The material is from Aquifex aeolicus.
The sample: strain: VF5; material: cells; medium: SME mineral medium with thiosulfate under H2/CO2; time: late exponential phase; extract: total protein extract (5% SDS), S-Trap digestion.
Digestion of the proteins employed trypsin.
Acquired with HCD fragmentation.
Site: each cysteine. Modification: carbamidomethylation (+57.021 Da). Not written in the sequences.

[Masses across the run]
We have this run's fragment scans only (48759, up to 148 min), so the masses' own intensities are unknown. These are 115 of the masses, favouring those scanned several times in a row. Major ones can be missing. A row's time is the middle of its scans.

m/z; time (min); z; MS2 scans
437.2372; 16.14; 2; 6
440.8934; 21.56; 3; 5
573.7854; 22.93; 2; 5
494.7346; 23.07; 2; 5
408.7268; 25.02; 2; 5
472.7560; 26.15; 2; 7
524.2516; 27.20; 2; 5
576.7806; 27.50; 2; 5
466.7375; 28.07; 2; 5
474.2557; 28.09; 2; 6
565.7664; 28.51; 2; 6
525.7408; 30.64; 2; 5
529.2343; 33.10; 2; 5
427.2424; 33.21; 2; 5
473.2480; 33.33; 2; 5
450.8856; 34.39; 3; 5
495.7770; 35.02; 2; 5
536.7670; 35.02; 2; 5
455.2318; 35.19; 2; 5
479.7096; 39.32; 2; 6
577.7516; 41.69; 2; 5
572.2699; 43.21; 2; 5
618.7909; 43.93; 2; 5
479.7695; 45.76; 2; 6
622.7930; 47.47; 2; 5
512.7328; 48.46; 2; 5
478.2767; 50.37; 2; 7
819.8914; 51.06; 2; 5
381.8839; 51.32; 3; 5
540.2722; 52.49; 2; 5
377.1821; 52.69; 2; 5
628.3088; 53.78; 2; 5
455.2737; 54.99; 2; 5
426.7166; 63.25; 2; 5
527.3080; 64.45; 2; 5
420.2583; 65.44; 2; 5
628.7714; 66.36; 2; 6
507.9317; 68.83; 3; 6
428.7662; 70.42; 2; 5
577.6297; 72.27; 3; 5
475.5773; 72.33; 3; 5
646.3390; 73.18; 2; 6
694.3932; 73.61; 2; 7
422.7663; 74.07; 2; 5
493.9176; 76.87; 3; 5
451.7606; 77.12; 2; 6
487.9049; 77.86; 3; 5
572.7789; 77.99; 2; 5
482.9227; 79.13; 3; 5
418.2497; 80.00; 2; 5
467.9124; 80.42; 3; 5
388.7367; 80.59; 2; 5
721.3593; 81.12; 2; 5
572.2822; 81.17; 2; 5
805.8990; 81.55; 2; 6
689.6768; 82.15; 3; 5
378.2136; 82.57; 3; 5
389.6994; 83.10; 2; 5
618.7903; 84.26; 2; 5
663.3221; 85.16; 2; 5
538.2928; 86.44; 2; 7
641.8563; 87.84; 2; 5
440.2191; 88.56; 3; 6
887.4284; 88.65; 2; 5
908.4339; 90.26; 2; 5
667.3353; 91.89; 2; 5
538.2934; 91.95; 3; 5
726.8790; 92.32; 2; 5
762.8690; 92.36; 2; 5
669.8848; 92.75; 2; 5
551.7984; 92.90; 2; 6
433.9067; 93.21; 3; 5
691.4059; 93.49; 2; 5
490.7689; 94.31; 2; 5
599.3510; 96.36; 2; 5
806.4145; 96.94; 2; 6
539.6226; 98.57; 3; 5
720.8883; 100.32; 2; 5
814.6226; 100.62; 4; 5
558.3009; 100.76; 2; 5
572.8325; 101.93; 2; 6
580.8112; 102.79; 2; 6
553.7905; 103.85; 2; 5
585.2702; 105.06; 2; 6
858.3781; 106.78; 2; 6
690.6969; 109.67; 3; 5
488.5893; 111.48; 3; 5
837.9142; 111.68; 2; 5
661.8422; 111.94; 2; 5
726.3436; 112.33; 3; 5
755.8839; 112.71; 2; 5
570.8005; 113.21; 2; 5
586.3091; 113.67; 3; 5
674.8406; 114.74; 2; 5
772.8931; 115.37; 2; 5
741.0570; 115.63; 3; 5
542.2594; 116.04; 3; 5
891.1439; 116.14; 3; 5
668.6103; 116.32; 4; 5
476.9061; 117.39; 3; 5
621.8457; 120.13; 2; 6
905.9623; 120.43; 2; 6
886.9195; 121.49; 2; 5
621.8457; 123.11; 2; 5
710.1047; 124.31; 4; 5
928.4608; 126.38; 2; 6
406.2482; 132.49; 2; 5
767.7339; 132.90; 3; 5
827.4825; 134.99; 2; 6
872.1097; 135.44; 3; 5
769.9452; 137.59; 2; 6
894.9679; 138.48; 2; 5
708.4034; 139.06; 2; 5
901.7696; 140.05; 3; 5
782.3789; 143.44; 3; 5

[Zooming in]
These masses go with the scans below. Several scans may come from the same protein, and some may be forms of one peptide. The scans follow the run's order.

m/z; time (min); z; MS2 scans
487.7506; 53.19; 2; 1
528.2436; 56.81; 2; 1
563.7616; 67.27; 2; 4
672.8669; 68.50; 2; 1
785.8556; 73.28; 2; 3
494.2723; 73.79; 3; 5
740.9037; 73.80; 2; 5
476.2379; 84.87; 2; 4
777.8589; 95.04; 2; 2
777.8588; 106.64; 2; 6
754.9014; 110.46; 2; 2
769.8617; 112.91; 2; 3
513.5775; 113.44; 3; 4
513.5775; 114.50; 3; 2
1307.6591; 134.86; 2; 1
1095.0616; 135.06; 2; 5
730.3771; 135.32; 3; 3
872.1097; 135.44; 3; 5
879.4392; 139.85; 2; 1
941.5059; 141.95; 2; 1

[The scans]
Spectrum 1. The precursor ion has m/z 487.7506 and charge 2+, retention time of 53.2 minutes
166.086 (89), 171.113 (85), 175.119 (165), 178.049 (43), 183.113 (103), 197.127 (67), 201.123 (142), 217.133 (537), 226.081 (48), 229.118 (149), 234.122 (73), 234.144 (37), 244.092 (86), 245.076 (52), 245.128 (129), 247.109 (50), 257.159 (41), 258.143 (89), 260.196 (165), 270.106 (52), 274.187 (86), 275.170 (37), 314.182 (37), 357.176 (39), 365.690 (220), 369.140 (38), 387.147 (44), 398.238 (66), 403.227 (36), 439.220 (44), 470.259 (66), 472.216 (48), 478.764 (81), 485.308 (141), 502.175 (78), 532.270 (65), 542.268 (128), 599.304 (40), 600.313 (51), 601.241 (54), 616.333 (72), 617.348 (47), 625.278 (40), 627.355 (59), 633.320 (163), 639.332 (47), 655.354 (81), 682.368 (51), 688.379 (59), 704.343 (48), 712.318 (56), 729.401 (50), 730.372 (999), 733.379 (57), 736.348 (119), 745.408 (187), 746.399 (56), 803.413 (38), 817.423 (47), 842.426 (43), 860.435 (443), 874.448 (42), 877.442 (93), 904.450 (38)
Annotation: y1 = 175.119, y2 = 274.187, y3 = 403.227, y4 = 532.270, y5 = 633.320, y6 = 730.372, y6^2 = 365.690, y7 = 877.442, y7^2 = 439.220, b2 = 245.128, y2-NH3 = 257.159, y6-NH3^2 = 357.176, a2 = 217.133, a3 = 314.182, int. EV-CO = 201.123, int. EV = 229.118
Best hit: PFPTEEVR
Match probability: 99%
Source protein: Ferredoxin oxidoreductase alpha subunit (forA1, O67254)

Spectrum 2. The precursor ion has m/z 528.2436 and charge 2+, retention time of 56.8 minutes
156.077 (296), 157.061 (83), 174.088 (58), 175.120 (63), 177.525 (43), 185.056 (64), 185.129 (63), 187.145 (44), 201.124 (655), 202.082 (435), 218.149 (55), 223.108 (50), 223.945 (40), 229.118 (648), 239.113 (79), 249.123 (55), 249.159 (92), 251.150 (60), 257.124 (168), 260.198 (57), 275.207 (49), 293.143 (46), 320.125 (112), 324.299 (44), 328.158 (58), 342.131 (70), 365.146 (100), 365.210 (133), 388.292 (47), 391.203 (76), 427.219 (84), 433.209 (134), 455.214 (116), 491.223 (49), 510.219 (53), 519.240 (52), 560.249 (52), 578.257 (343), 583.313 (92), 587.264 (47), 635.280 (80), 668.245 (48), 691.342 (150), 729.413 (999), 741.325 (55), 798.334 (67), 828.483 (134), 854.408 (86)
Annotation: y1 = 156.077, y2 = 257.124, y4 = 491.223, y5 = 578.257, y6 = 691.342, y7 = 854.408, b2 = 202.082, b3 = 365.146, y2-H2O = 239.113, y5-H2O = 560.249, b2-NH3 = 185.056, a2 = 174.088, parent-H2O^2 = 519.240
Best hit: SNYISYATH
Match probability: 99%
Source protein: Ferredoxin oxidoreductase alpha subunit (forA1, O67254)

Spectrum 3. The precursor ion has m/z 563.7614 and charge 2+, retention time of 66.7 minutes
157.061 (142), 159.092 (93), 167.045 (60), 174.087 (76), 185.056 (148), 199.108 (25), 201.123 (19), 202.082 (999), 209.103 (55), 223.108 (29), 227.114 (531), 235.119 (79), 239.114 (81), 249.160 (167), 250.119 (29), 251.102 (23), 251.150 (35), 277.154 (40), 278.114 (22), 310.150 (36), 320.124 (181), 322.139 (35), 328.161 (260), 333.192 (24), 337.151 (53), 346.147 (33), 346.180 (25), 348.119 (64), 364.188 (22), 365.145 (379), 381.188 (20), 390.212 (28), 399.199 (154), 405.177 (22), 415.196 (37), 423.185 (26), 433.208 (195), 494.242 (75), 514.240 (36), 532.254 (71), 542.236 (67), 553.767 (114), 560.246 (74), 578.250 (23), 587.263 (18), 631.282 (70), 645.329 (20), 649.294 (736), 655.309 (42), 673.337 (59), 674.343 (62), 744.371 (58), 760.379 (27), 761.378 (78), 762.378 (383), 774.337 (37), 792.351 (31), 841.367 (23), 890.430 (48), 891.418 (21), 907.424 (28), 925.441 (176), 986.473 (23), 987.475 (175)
Compared with scan 2, the neutral mass is about 71.04 Da heavier. The peaks in common include scan 2's b2 and b3. Shifted by that mass: that scan's y1 to 227.114 (y2 here), y2 to 328.161 (y3 here), y5 to 649.294 (y6 here), y6 to 762.378 (y7 here), y7 to 925.441 (y8 here).
Annotation: y2 = 227.114, y3 = 328.161, y4 = 399.199, y6 = 649.294, y7 = 762.378, y8 = 925.441, b2 = 202.082, b3 = 365.145, y2-H2O = 209.103, y3-H2O = 310.150, y4-H2O = 381.188, y6-H2O = 631.282, y7-H2O = 744.371, y8-H2O = 907.424, b2-NH3 = 185.056, b3-NH3 = 348.119, a2 = 174.087, a3 = 337.151, int. IS = 201.123, int. SY-CO = 223.108, int. TH = 239.114, int. YI-CO = 249.160, int. NY-CO = 250.119, int. SY = 251.102, int. YI = 277.154, int. NY = 278.114, int. SYA = 322.139, int. YIS = 364.188, int. SYAT = 423.185
Best hit: SNYISYATHA
Match probability: 99%
Source protein: Ferredoxin oxidoreductase alpha subunit (forA1, O67254)

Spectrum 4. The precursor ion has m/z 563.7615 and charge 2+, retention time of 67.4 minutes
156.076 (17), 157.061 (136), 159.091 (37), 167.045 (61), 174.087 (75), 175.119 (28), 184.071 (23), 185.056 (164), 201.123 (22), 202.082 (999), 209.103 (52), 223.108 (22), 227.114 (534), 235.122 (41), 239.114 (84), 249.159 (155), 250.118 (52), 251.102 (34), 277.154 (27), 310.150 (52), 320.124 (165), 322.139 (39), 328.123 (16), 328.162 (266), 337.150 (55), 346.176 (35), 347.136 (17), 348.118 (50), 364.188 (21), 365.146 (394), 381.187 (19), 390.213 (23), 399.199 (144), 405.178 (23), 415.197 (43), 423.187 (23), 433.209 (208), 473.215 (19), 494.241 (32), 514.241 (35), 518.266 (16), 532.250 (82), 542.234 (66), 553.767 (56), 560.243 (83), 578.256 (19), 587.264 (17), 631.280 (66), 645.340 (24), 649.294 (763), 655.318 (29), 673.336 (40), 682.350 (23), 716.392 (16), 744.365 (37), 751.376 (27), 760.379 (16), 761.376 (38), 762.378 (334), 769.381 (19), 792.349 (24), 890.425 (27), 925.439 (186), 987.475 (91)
Same precursor as scan 3. Recurring here: that scan's b2, b3, y2, y3, y4, y6, y7 and y8.
Annotation: y2 = 227.114, y3 = 328.162, y4 = 399.199, y6 = 649.294, y7 = 762.378, y8 = 925.439, b2 = 202.082, b3 = 365.146, y2-H2O = 209.103, y3-H2O = 310.150, y4-H2O = 381.187, y6-H2O = 631.280, y7-H2O = 744.365, b2-H2O = 184.071, b2-NH3 = 185.056, b3-H2O = 347.136, b3-NH3 = 348.118, a2 = 174.087, a3 = 337.150, int. IS = 201.123, int. SY-CO = 223.108, int. TH = 239.114, int. YI-CO = 249.159, int. SY = 251.102, int. YI = 277.154, int. SYA = 322.139, int. YIS-H2O = 346.176, int. YIS = 364.188, int. SYAT = 423.187, int. YATH = 473.215
Best hit: SNYISYATHA
Match probability: 99%
Source protein: Ferredoxin oxidoreductase alpha subunit (forA1, O67254)

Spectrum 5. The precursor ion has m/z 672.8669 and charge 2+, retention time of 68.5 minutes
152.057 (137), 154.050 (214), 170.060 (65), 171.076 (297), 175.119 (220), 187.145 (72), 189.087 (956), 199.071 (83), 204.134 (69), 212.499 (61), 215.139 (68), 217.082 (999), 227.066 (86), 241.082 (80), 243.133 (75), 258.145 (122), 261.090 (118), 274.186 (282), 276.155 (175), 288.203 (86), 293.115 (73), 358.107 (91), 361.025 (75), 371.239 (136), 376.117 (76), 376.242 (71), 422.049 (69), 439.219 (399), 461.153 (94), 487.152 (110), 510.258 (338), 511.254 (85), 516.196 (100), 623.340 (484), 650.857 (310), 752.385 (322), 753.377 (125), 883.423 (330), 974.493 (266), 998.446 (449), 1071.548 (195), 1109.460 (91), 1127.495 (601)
Relative to scan 1, the neutral mass is about 370.23 Da heavier. Recurring here: that scan's y1, y2 and y7^2.
Annotation: y1 = 175.119, y2 = 274.186, y7^2 = 439.219, y8 = 974.493, b2 = 215.139, b3 = 371.239, b9 = 1071.548, a2 = 187.145
Best hit: TLRPFPTEEVR
Match probability: 99%
Source protein: Ferredoxin oxidoreductase alpha subunit (forA1, O67254)
Likely co-fragmented peptide: SEEDMELAYEK (2+), giving b2 = 217.082, y2 = 276.155, b4 = 461.153, y4 = 510.258, y5 = 623.340, y6 = 752.385, y7 = 883.423, y8 = 998.446, y9 = 1127.495

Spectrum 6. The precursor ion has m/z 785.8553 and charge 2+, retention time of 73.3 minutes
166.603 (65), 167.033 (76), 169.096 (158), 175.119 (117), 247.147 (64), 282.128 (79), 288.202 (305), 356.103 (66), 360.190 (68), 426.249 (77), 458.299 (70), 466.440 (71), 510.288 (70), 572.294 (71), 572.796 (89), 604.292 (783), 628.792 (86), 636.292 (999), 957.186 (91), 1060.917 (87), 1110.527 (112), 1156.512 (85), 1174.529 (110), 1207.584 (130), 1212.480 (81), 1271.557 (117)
Annotation: y1 = 175.119, y4 = 426.249, y10 = 1174.529, y11 = 1271.557, y11^2 = 636.292, b2 = 169.096, y10-CH4SO = 1110.527, y10-H2O = 1156.512, y11-CH4SO = 1207.584, y11-CH4SO^2 = 604.292, b3-H2O = 282.128
Best hit: APMPPIDM(+15.99)EM(+15.99)PPGR
Match probability: 90%
Source protein: Ferredoxin oxidoreductase alpha subunit (forA1, O67254)

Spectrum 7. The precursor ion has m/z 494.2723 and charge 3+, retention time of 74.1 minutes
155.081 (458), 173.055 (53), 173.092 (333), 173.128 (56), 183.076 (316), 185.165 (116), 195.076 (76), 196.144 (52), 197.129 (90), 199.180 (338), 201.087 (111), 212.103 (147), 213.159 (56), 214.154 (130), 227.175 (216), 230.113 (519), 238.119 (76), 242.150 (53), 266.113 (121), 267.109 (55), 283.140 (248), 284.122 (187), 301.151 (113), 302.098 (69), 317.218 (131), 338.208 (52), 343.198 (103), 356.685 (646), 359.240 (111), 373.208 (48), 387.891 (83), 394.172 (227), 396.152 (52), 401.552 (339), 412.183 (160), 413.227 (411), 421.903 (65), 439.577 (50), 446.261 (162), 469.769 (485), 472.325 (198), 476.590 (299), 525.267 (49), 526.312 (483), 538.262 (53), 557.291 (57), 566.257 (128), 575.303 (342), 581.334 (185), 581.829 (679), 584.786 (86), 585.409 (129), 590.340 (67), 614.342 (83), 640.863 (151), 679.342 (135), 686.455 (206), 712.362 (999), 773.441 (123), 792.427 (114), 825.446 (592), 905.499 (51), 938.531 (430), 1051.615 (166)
Annotation: y3 = 317.218, y4 = 446.261, y5 = 575.303, y6 = 712.362, y6^2 = 356.685, y7 = 825.446, y7^2 = 413.227, y8 = 938.531, y8^2 = 469.769, y9 = 1051.615, y9^2 = 526.312, y10^2 = 590.340, y11^2 = 640.863, b2 = 201.087, y5-H2O = 557.291, y10-H2O^2 = 581.334, y10-NH3^2 = 581.829, b2-H2O = 183.076, b3-H2O = 284.122, b4-H2O = 412.183, b5-H2O = 525.267, a2 = 173.092, int. IL-CO = 199.180, int. TQ-H2O = 212.103, int. QI-CO = 214.154, int. IL = 227.175, int. TQ = 230.113, int. QI = 242.150, int. HE = 267.109, int. ATQ-H2O = 283.140, int. ATQ = 301.151, int. TQI = 343.198, int. HEE = 396.152
Best hit: EATQILIHEEGIK
Match probability: 99%
Source protein: Ferredoxin oxidoreductase alpha subunit (forA1, O67254)

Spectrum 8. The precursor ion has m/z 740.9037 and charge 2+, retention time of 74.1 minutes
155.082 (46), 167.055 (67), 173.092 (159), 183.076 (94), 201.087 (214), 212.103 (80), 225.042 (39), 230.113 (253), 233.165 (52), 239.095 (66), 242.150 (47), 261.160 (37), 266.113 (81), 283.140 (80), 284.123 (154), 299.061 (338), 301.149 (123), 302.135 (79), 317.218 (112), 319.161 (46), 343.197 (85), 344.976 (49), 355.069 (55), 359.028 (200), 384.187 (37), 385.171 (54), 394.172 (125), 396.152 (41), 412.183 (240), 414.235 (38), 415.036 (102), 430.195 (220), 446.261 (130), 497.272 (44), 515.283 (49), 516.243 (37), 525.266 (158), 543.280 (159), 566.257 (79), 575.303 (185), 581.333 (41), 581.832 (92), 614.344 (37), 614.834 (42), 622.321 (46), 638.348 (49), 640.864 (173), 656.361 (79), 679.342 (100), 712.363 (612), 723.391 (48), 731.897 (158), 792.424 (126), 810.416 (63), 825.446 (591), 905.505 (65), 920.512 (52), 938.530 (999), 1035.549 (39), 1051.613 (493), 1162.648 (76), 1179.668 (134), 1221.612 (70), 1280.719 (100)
The same neutral mass as scan 7, at another charge and at about the same time. The peaks in common include that scan's y3, y4, y5, y6, y7, y8, y9 and y11^2.
Annotation: y3 = 317.218, y4 = 446.261, y5 = 575.303, y6 = 712.363, y7 = 825.446, y8 = 938.530, y9 = 1051.613, y10 = 1179.668, y11 = 1280.719, y11^2 = 640.864, b2 = 201.087, b3 = 302.135, b4 = 430.195, b5 = 543.280, b6 = 656.361, b9 = 1035.549, b11 = 1221.612, y8-H2O = 920.512, y10-NH3 = 1162.648, y10-H2O^2 = 581.333, y10-NH3^2 = 581.832, b2-H2O = 183.076, b3-H2O = 284.123, b4-H2O = 412.183, b5-H2O = 525.266, b6-H2O = 638.348, a2 = 173.092, a5 = 515.283, parent-H2O^2 = 731.897, int. TQ-H2O = 212.103, int. TQ = 230.113, int. QI = 242.150, int. ATQ-H2O = 283.140, int. ATQ = 301.149, int. TQI = 343.197, int. HEE = 396.152, int. ATQI = 414.235
Best hit: EATQILIHEEGIK
Match probability: 99%
Source protein: Ferredoxin oxidoreductase alpha subunit (forA1, O67254)

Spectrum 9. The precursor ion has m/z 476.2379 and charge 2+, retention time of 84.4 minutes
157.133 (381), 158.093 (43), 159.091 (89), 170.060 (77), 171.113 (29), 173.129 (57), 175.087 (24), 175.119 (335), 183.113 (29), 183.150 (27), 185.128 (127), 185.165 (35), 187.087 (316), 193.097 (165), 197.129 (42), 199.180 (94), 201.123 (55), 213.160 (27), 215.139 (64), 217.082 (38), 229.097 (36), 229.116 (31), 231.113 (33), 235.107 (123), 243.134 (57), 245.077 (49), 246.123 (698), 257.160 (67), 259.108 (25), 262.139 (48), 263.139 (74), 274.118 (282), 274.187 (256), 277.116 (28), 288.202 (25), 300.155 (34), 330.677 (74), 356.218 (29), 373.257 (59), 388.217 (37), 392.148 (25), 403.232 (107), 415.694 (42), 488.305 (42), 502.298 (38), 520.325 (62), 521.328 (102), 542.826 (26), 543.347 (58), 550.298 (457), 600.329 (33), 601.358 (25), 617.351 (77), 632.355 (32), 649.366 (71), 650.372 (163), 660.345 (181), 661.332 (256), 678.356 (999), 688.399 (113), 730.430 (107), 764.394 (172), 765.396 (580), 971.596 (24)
Annotation: y1 = 175.119, y2 = 274.187, y3 = 403.232, y4 = 550.298, y5 = 678.356, b2 = 274.118, y1-NH3 = 158.093, y2-NH3 = 257.160, y5-H2O = 660.345, y5-NH3 = 661.332, y5-H2O^2 = 330.677, a2 = 246.123, int. EV-CO = 201.123, int. EV = 229.116, int. FE-H2O = 259.108, int. FE = 277.116, imm. W = 159.091
Best hit: SWQFEVR
Match probability: 95%
Source protein: Ferredoxin oxidoreductase alpha subunit (forA1, O67254)

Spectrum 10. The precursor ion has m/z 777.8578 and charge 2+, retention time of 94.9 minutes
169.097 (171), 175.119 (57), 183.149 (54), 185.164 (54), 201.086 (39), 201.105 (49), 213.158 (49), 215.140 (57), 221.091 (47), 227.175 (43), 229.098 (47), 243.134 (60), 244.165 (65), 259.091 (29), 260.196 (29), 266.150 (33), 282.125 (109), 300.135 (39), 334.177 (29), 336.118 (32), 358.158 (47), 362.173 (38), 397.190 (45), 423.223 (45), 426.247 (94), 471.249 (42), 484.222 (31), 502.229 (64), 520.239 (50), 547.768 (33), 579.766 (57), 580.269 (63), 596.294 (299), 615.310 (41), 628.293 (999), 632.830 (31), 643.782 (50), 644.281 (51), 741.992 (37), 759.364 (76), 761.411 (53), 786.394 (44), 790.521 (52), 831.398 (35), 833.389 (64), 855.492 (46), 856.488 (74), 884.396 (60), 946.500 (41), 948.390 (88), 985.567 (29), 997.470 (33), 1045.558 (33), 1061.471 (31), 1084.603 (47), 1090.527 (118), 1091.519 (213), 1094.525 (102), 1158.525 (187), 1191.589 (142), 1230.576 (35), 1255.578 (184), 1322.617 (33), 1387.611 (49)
Against scan 6, this peptide measures about 16.00 Da lighter. The peaks in common include that scan's b2, y1 and y4. Moved by the same mass, divided by the ion's charge: that scan's y10 to 1158.525, y11 to 1255.578, y11^2 to 628.293.
Annotation: y1 = 175.119, y4 = 426.247, y8 = 948.390, y9 = 1061.471, y10 = 1158.525, y10^2 = 579.766, y11 = 1255.578, y11^2 = 628.293, b2 = 169.097, b3 = 300.135, b4 = 397.190, y8-CH4SO = 884.396, y9-CH4SO = 997.470, y10-CH4SO = 1094.525, y10-CH4SO^2 = 547.768, y11-CH4SO^2 = 596.294, y12-CH4SO = 1322.617, b3-H2O = 282.125, int. PM-CO = 201.105, int. PM = 229.098, int. PPID = 423.223, y10^2 M+1 = 580.269
Best hit: APMPPIDMEM(+15.99)PPGR
Match probability: 50%
Close rivals: APMPPIDM(+15.99)EMPPGR, 50%
Source protein: Ferredoxin oxidoreductase alpha subunit (forA1, O67254)

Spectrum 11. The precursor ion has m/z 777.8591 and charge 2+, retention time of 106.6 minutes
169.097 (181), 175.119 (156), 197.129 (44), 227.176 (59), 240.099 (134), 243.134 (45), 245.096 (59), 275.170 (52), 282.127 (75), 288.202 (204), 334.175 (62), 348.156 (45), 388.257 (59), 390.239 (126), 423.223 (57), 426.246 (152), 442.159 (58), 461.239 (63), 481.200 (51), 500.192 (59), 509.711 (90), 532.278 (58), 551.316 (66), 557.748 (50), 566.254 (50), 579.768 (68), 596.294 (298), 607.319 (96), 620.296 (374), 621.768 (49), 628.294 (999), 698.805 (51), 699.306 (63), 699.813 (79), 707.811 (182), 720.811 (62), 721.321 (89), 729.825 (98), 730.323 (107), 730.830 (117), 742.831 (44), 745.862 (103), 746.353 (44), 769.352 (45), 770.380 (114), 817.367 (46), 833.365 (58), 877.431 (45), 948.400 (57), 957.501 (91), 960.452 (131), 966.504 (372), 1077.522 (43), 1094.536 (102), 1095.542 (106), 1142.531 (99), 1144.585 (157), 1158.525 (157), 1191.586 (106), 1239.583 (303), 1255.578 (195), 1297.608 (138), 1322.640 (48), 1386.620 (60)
Annotation: y1 = 175.119, y4 = 426.246, y7 = 833.365, y10 = 1158.525, y10^2 = 579.768, y11 = 1255.578, y11^2 = 628.294, y12 = 1386.620, b2 = 169.097, y11-CH4SO = 1191.586, y11-CH4SO^2 = 596.294, b3-H2O = 282.127, parent-CH4SO^2 = 745.862, parent-NH3^2 = 769.352, int. PPID = 423.223
Best hit: APMPPIDMEM(+15.99)PPGR
Match probability: 50%
Close rivals: APMPPIDM(+15.99)EMPPGR, 50%
Source protein: Ferredoxin oxidoreductase alpha subunit (forA1, O67254)

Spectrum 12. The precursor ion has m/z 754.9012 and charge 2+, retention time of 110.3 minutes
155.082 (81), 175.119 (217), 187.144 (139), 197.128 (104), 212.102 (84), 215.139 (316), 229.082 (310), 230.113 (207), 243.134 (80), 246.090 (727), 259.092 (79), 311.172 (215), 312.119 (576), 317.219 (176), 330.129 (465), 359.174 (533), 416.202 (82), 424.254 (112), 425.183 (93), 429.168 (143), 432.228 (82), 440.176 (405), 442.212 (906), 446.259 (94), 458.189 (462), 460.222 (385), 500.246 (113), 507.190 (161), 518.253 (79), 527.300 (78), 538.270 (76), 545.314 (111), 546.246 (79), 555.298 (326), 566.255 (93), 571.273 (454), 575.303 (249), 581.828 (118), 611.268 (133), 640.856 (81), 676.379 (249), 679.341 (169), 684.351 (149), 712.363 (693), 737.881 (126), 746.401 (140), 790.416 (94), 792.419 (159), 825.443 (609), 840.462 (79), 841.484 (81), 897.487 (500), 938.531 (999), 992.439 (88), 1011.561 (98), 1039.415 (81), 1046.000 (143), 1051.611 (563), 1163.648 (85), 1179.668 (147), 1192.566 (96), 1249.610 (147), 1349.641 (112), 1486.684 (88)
Against scan 7, this peptide measures about 27.99 Da heavier. Recurring here: scan 7's y3, y4, y5, y6, y7, y8, y9 and y11^2. Shifted by that mass: scan 7's b2 to 229.082.
Annotation: y3 = 317.219, y4 = 446.259, y5 = 575.303, y6 = 712.363, y7 = 825.443, y8 = 938.531, y9 = 1051.611, y10 = 1179.668, y11^2 = 640.856, y12^2 = 676.379, b2 = 229.082, b3 = 330.129, b4 = 458.189, b5 = 571.273, b6 = 684.351, b10 = 1192.566, b11 = 1249.610, y10-NH3^2 = 581.828, b3-H2O = 312.119, b4-H2O = 440.176, parent-NH3^2 = 746.401, int. TQ-H2O = 212.102, int. TQ = 230.113, int. EE = 259.092
Best hit: (+27.99)-EATQILIHEEGIK
Match probability: 90%
Source protein: Ferredoxin oxidoreductase alpha subunit (forA1, O67254)

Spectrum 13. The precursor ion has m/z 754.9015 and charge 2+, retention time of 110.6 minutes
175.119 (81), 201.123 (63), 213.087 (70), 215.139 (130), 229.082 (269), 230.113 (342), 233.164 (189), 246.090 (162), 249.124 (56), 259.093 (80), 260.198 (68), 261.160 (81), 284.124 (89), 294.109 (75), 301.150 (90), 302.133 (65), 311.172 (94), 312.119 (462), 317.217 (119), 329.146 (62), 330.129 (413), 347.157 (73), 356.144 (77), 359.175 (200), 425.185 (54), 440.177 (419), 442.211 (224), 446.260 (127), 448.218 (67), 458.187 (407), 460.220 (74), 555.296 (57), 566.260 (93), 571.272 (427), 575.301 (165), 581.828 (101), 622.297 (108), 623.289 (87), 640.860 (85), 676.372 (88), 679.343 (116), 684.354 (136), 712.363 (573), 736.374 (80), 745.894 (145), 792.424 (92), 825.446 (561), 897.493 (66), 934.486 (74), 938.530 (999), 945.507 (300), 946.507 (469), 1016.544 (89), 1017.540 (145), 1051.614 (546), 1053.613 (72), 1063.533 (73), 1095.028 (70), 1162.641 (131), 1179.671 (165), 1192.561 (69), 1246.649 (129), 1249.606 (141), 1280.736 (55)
The same precursor as scan 12 and at about the same time. Shared peaks include that scan's y4, y5, y6, y7, y8, y9, y10 and y11^2.
Annotation: y2 = 260.198, y3 = 317.217, y4 = 446.260, y5 = 575.301, y6 = 712.363, y7 = 825.446, y8 = 938.530, y9 = 1051.614, y10 = 1179.671, y11^2 = 640.860, b2 = 229.082, b3 = 330.129, b4 = 458.187, b5 = 571.272, b6 = 684.354, b9 = 1063.533, b11 = 1249.606, y10-NH3 = 1162.641, y10-NH3^2 = 581.828, b3-H2O = 312.119, b4-H2O = 440.177, a3 = 302.133, parent-H2O^2 = 745.894, int. TQ = 230.113, int. EE = 259.093, int. ATQ = 301.150
Best hit: (+27.99)-EATQILIHEEGIK
Match probability: 90%
Source protein: Ferredoxin oxidoreductase alpha subunit (forA1, O67254)

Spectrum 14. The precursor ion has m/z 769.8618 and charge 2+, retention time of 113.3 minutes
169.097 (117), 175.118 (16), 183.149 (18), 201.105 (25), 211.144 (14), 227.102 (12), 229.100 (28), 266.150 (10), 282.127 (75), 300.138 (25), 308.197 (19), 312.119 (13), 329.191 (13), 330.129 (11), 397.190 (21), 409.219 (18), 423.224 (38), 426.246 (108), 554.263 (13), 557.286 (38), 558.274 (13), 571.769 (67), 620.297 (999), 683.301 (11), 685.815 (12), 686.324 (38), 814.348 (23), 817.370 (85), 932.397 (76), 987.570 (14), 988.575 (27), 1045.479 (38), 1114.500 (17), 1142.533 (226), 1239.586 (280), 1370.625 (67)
Relative to scan 6, this peptide measures about 31.99 Da lighter. The peaks in common include scan 6's b2, y1 and y4. Moved by the same mass, divided by the ion's charge: that scan's y10 to 1142.533, y11 to 1239.586, y11^2 to 620.297.
Annotation: y1 = 175.118, y3 = 329.191, y4 = 426.246, y5 = 557.286, y6 = 686.324, y7 = 817.370, y8 = 932.397, y9 = 1045.479, y10 = 1142.533, y10^2 = 571.769, y11 = 1239.586, y11^2 = 620.297, y12 = 1370.625, y12^2 = 685.815, b2 = 169.097, b3 = 300.138, b4 = 397.190, y4-NH3 = 409.219, b3-H2O = 282.127, int. PI-CO = 183.149, int. PM-CO = 201.105, int. PI = 211.144, int. PM = 229.100, int. PPI = 308.197, int. PPID = 423.224, int. PPIDM = 554.263
Best hit: APMPPIDMEMPPGR
Match probability: 99%
Source protein: Ferredoxin oxidoreductase alpha subunit (forA1, O67254)

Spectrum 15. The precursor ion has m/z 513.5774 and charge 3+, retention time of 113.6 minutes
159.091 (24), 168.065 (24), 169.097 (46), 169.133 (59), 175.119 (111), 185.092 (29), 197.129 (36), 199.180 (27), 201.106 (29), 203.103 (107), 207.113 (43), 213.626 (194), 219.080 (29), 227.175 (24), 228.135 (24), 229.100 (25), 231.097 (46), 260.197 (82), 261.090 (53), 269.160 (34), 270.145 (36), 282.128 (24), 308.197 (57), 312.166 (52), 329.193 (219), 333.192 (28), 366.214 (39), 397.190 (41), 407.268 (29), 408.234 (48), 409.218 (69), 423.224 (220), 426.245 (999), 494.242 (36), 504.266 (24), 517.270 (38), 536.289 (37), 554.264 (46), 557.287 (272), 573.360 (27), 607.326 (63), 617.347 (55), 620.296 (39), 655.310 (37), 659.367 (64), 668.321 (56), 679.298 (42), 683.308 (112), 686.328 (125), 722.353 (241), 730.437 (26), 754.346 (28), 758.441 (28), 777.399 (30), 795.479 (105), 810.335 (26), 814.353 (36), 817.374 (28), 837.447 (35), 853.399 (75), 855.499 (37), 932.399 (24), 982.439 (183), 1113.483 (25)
Same neutral mass as scan 14, at another charge and at about the same time. Recurring here: that scan's y1, y3, y4, y5, y6, y7, y8 and y11^2.
Annotation: y1 = 175.119, y3 = 329.193, y4 = 426.245, y4^2 = 213.626, y5 = 557.287, y6 = 686.328, y7 = 817.374, y8 = 932.399, y11^2 = 620.296, b2 = 169.097, b4 = 397.190, b5 = 494.242, b6 = 607.326, b7 = 722.353, b8 = 853.399, b9 = 982.439, b10 = 1113.483, y3-NH3 = 312.166, y4-H2O = 408.234, y4-NH3 = 409.218, y6-H2O = 668.321, b3-H2O = 282.128, int. PM-CO = 201.106, int. PM = 229.100, int. ME = 261.090, int. PPI = 308.197, int. PPID = 423.224, int. PMPPI = 536.289, int. PPIDM = 554.264, int. PPIDME = 683.308
Best hit: APMPPIDMEMPPGR
Match probability: 99%
Source protein: Ferredoxin oxidoreductase alpha subunit (forA1, O67254)

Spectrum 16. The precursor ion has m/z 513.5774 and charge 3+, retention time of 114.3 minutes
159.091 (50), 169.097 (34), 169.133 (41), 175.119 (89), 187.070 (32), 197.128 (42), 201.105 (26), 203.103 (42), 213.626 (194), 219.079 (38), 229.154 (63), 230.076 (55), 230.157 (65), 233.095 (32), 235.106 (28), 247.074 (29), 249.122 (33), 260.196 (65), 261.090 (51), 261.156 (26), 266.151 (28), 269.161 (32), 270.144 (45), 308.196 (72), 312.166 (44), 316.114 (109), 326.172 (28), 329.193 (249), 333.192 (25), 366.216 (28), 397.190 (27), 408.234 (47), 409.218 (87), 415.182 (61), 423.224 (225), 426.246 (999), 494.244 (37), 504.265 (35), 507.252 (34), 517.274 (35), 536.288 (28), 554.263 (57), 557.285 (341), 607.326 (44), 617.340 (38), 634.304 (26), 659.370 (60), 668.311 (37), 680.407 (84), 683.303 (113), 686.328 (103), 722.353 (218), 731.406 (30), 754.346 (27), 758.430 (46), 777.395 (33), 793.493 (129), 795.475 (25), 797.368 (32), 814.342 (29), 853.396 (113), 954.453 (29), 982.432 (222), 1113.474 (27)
The same precursor as scan 15. Recurring here: that scan's b9, b10, y1, y3, y4, y4^2, y5 and y6.
Annotation: y1 = 175.119, y3 = 329.193, y4 = 426.246, y4^2 = 213.626, y5 = 557.285, y6 = 686.328, b2 = 169.097, b4 = 397.190, b5 = 494.244, b6 = 607.326, b7 = 722.353, b8 = 853.396, b9 = 982.432, b10 = 1113.474, y3-NH3 = 312.166, y4-H2O = 408.234, y4-NH3 = 409.218, y6-H2O = 668.311, int. DM-CO = 219.079, int. ME-CO = 233.095, int. DM = 247.074, int. ME = 261.090, int. PPI = 308.196, int. PID = 326.172, int. PPID = 423.224, int. PMPPI = 536.288, int. PPIDM = 554.263, int. PPIDME = 683.303
Best hit: APMPPIDMEMPPGR
Match probability: 99%
Source protein: Ferredoxin oxidoreductase alpha subunit (forA1, O67254)

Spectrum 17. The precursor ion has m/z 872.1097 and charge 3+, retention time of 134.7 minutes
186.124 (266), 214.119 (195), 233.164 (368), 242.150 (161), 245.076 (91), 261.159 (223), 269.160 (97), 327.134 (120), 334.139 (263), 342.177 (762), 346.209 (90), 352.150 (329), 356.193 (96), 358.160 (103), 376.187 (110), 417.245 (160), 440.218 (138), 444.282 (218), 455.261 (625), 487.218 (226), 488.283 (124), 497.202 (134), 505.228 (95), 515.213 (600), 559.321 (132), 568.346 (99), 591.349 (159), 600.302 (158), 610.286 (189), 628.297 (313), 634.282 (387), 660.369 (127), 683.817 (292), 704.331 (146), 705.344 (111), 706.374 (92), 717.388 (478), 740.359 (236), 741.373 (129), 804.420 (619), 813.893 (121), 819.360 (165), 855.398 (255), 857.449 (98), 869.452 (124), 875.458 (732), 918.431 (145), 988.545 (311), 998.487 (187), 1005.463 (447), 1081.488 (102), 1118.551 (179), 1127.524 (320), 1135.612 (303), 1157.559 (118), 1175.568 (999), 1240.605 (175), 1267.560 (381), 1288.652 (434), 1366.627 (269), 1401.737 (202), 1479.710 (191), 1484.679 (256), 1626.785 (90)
Annotation: y3 = 346.209, y4 = 417.245, y5 = 488.283, y6 = 559.321, y7 = 660.369, y8 = 717.388, y9 = 804.420, y10 = 875.458, y11 = 988.545, y12 = 1135.612, b6^2 = 342.177, b8 = 855.398, b10 = 1081.488, b12 = 1267.560, b12^2 = 634.282, b13 = 1366.627, b13^2 = 683.817, b14 = 1479.710, b15 = 1626.785, b15^2 = 813.893, y10-H2O = 857.449, int. AAA = 214.119
Best hit: GLVEHFGDPEGEVLFIASGTAAAQAK
Match probability: 99%
Source protein: Ferredoxin oxidoreductase alpha subunit (forA1, O67254)

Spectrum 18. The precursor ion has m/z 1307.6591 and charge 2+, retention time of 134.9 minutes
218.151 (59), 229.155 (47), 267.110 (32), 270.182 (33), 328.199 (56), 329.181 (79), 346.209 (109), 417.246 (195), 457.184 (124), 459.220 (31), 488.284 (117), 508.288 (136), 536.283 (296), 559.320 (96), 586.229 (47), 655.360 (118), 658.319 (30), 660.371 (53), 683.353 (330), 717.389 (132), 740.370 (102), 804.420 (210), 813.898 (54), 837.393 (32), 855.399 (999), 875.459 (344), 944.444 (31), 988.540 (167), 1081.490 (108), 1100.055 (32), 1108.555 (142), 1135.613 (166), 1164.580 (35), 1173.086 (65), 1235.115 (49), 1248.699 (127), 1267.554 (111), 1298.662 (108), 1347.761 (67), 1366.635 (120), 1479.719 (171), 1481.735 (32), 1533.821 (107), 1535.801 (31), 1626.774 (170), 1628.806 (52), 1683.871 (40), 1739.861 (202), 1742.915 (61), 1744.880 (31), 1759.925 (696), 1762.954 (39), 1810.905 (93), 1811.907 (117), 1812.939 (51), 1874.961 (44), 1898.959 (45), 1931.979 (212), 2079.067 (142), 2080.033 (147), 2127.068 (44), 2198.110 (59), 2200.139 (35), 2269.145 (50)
Same neutral mass as scan 17, in a different charge state and at about the same time. The peaks in common include that scan's y5, y6, y7, y8, y9, y10, y11 and y12.
Annotation: y2 = 218.151, y3 = 346.209, y4 = 417.246, y5 = 488.284, y6 = 559.320, y7 = 660.371, y8 = 717.389, y9 = 804.420, y10 = 875.459, y11 = 988.540, y12 = 1135.613, y13 = 1248.699, y14 = 1347.761, y16 = 1533.821, y18 = 1759.925, y19 = 1874.961, y20 = 1931.979, y21 = 2079.067, y22^2 = 1108.555, y23^2 = 1173.086, b3 = 270.182, b5 = 536.283, b6 = 683.353, b7 = 740.370, b8 = 855.399, b10 = 1081.490, b12 = 1267.554, b13 = 1366.635, b14 = 1479.719, b15 = 1626.774, b15^2 = 813.898, b16 = 1739.861, b17 = 1810.905, b21 = 2127.068, b22 = 2198.110, b23 = 2269.145, y3-H2O = 328.199, y3-NH3 = 329.181, y18-NH3 = 1742.915, y22-NH3^2 = 1100.055, y23-NH3^2 = 1164.580, b8-H2O = 837.393, a5 = 508.288, a6 = 655.360, parent-H2O^2 = 1298.662, int. EH = 267.110, int. HFGD = 457.184, b17 M+1 = 1811.907
Best hit: GLVEHFGDPEGEVLFIASGTAAAQAK
Match probability: 99%
Source protein: Ferredoxin oxidoreductase alpha subunit (forA1, O67254)

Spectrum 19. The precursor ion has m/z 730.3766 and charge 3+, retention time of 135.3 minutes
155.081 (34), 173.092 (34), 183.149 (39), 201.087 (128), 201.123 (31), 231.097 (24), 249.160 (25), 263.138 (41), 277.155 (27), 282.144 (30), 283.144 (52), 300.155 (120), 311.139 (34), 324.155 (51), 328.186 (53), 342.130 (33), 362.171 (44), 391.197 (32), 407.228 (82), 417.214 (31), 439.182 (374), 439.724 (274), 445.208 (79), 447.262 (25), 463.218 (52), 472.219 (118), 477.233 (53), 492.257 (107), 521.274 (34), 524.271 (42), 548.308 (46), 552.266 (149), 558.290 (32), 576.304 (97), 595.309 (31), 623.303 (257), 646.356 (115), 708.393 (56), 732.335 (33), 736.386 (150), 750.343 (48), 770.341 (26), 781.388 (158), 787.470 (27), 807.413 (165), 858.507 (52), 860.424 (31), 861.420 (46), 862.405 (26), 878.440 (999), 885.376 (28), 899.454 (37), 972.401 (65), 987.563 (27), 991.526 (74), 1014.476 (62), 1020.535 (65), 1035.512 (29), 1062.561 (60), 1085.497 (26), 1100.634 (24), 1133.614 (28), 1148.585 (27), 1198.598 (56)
Annotation: y3 = 407.228, y4 = 521.274, y6 = 781.388, y6^2 = 391.197, y7 = 878.440, y7^2 = 439.724, y8 = 991.526, y9 = 1062.561, y14^2 = 807.413, b2 = 201.087, b3 = 300.155, b4 = 463.218, b5 = 576.304, b8 = 899.454, b9 = 1014.476, b11 = 1198.598, y7-NH3 = 861.420, b3-H2O = 282.144, b4-H2O = 445.208, b5-H2O = 558.290, a2 = 173.092, a5 = 548.308, int. YL-CO = 249.160, int. VY = 263.138, int. YL = 277.155, int. PPE = 324.155, int. PED = 342.130, int. PPED = 439.182, int. AVYL = 447.262, int. PPYN = 472.219, int. PPEDI = 552.266, int. PPEDIA = 623.303, int. PPYNPY = 732.335
Best hit: EAVYLPPEDIALPPYNPYK
Match probability: 99%
Source protein: Ferredoxin oxidoreductase alpha subunit (forA1, O67254)

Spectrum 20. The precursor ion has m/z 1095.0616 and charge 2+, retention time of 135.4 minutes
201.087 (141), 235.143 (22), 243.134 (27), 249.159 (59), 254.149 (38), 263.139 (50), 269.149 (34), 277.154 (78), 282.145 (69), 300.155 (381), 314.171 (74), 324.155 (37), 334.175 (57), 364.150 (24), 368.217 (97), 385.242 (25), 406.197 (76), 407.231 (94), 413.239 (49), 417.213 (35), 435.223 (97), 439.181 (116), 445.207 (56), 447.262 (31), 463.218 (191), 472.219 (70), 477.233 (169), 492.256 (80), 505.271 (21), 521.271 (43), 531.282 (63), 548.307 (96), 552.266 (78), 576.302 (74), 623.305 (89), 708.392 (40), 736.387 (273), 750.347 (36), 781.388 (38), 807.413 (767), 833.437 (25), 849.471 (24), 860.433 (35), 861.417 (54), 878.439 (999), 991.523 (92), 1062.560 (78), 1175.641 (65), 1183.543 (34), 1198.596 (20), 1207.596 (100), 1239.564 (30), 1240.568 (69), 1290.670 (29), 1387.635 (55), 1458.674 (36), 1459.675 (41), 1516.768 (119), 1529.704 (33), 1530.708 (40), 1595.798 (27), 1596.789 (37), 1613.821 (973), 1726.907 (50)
Same neutral mass as scan 19, at another charge and at about the same time. The peaks in common include that scan's b11, y3, y4, y6, y7, y8, y9 and y14^2.
Annotation: y3 = 407.231, y4 = 521.271, y6 = 781.388, y7 = 878.439, y8 = 991.523, y9 = 1062.560, y10 = 1175.641, y11 = 1290.670, y13 = 1516.768, y14 = 1613.821, y14^2 = 807.413, y15 = 1726.907, b2 = 201.087, b3 = 300.155, b4 = 463.218, b5 = 576.302, b11 = 1198.596, y7-NH3 = 861.417, y14-H2O = 1595.798, y14-NH3 = 1596.789, b3-H2O = 282.145, b4-H2O = 445.207, a4 = 435.223, a5 = 548.307, int. VY-CO = 235.143, int. YL-CO = 249.159, int. VY = 263.139, int. YL = 277.154, int. PPE = 324.155, int. AVY = 334.175, int. DIAL = 413.239, int. PPED = 439.181, int. AVYL = 447.262, int. PPYN = 472.219, int. PPEDI = 552.266, int. PPEDIA = 623.305
Best hit: EAVYLPPEDIALPPYNPYK
Match probability: 99%
Source protein: Ferredoxin oxidoreductase alpha subunit (forA1, O67254)

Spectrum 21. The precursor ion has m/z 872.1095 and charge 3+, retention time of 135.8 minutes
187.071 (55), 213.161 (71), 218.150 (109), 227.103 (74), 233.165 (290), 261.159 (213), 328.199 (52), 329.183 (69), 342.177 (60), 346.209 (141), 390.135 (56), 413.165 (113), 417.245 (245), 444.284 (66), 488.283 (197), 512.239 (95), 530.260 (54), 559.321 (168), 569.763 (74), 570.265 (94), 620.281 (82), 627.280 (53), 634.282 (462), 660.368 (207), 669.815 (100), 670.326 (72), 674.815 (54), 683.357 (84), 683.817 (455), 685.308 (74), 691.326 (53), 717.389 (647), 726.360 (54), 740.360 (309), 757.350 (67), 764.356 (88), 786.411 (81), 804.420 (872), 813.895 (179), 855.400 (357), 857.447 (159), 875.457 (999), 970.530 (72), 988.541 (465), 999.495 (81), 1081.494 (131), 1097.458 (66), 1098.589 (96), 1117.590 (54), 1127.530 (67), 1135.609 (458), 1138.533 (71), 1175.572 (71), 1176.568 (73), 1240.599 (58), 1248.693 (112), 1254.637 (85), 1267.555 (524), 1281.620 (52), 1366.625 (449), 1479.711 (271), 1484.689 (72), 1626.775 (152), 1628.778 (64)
Same precursor as scan 17. Shared peaks include scan 17's y5, y6, y7, y8, y9, y10, y11 and y12.
Annotation: y2 = 218.150, y3 = 346.209, y4 = 417.245, y5 = 488.283, y6 = 559.321, y7 = 660.368, y8 = 717.389, y9 = 804.420, y10 = 875.457, y11 = 988.541, y12 = 1135.609, y13 = 1248.693, b6 = 683.357, b6^2 = 342.177, b8 = 855.400, b10 = 1081.494, b11^2 = 569.763, b12 = 1267.555, b12^2 = 634.282, b13 = 1366.625, b13^2 = 683.817, b14 = 1479.711, b15 = 1626.775, b15^2 = 813.895, y3-H2O = 328.199, y3-NH3 = 329.183, y9-H2O = 786.411, y10-H2O = 857.447, y11-H2O = 970.530, y12-H2O = 1117.590, b13-H2O^2 = 674.815, int. EG = 187.071, int. LV = 213.161, int. PE = 227.103, int. LF-CO = 233.165, int. LF = 261.159, int. PEGE = 413.165, b11^2 M+1 = 570.265
Best hit: GLVEHFGDPEGEVLFIASGTAAAQAK
Match probability: 99%
Source protein: Ferredoxin oxidoreductase alpha subunit (forA1, O67254)

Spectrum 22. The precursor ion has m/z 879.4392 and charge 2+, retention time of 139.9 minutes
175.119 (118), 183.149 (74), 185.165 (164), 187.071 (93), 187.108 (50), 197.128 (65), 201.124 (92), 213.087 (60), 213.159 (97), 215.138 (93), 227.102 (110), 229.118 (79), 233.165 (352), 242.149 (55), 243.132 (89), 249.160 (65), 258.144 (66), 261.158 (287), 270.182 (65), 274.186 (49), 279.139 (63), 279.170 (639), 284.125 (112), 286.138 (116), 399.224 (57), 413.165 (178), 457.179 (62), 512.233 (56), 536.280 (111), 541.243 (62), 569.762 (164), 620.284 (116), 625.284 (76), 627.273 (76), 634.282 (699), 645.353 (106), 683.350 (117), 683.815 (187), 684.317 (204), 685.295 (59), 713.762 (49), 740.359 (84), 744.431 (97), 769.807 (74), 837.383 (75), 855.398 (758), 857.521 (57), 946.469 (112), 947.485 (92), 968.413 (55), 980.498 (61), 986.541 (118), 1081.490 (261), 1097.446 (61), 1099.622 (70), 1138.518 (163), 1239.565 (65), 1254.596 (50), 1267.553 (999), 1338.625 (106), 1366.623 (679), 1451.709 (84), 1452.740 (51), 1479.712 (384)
Relative to scan 18, the neutral mass is about 856.44 Da lighter. The peaks in common include scan 18's b5, b6, b7, b8, b10, b12, b13 and b14. Shifted by that mass: that scan's y12 to 279.170 (y2 here).
Annotation: y2 = 279.170, b3 = 270.182, b4 = 399.224, b5 = 536.280, b6 = 683.350, b7 = 740.359, b8 = 855.398, b10 = 1081.490, b10^2 = 541.243, b11 = 1138.518, b11^2 = 569.762, b12 = 1267.553, b12^2 = 634.282, b13 = 1366.623, b13^2 = 683.815, b14 = 1479.712, y2-H2O = 261.158, b8-H2O = 837.383, b12-H2O^2 = 625.284, a12 = 1239.565, a13 = 1338.625, a14 = 1451.709, int. LV-CO = 185.165, int. EG = 187.071, int. VE-CO = 201.124, int. DP = 213.087, int. LV = 213.159, int. PE = 227.102, int. VE = 229.118, int. PEG = 284.125, int. GEV = 286.138, int. PEGE = 413.165, int. HFGD = 457.179, int. PEGEV = 512.233, b13^2 M+1 = 684.317
Best hit: GLVEHFGDPEGEVLFI
Match probability: 99%
Source protein: Ferredoxin oxidoreductase alpha subunit (forA1, O67254)

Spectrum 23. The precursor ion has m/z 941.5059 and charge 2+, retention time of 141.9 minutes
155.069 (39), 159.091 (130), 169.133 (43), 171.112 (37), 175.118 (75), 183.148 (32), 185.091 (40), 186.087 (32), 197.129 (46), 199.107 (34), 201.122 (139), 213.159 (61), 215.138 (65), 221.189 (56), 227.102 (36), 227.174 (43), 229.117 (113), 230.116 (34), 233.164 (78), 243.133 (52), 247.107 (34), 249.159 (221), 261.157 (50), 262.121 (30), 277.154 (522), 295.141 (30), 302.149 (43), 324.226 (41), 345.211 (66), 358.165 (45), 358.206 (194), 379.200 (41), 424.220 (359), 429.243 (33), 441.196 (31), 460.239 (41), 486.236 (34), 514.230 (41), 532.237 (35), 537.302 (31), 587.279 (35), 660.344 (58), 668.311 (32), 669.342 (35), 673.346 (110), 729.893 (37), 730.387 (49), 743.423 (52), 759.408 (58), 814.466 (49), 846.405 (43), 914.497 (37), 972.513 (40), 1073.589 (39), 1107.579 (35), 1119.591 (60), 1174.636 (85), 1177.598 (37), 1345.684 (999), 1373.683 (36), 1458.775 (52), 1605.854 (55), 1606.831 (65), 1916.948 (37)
Annotation: y1 = 175.118, y5 = 660.344, y6 = 759.408, y8 = 972.513, y9 = 1119.591, y11 = 1345.684, y11^2 = 673.346, y12 = 1458.775, y12^2 = 729.893, y13 = 1605.854, b2 = 277.154, b3 = 424.220, b4 = 537.302, a2 = 249.159, int. PE-CO = 199.107, int. LE-CO = 215.138, int. PE = 227.102, int. IF-CO = 233.164, int. LE = 243.133, int. IF = 261.157, int. GWLE = 486.236, int. PEFNV = 587.279, imm. W = 159.091
Best hit: YIFIPEFNVVGWLER
Match probability: 90%
Source protein: Ferredoxin oxidoreductase alpha subunit (forA1, O67254)

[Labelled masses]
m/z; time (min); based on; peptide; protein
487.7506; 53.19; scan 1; PFPTEEVR; forA1
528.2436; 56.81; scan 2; SNYISYATH; forA1
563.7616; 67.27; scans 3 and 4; SNYISYATHA; forA1
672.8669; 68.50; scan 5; TLRPFPTEEVR; forA1
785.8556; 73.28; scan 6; APMPPIDM(+15.99)EM(+15.99)PPGR; forA1
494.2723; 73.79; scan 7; EATQILIHEEGIK; forA1
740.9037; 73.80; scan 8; EATQILIHEEGIK; forA1
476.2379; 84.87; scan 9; SWQFEVR; forA1
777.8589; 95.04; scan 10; APMPPIDMEM(+15.99)PPGR (site uncertain); forA1
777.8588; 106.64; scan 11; APMPPIDMEM(+15.99)PPGR (site uncertain); forA1
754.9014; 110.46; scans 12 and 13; (+27.99)-EATQILIHEEGIK; forA1
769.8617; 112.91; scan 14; APMPPIDMEMPPGR; forA1
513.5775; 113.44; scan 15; APMPPIDMEMPPGR; forA1
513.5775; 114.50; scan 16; APMPPIDMEMPPGR; forA1
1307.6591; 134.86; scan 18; GLVEHFGDPEGEVLFIASGTAAAQAK; forA1
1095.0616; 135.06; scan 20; EAVYLPPEDIALPPYNPYK; forA1
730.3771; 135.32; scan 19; EAVYLPPEDIALPPYNPYK; forA1
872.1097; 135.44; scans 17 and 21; GLVEHFGDPEGEVLFIASGTAAAQAK; forA1
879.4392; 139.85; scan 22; GLVEHFGDPEGEVLFI; forA1
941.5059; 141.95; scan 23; YIFIPEFNVVGWLER; forA1

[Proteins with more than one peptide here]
- Scans 1, 2, 3, 4, 5, 6, 7, 8, 9, 10, 11, 12, 13, 14, 15, 16, 17, 18, 19, 20, 21, 22 and 23: 11 peptides of Ferredoxin oxidoreductase alpha subunit (forA1, O67254). These scans cover residues 205-237, 247-263, 279-317, 325-335 and 343-357 of its 404 residues.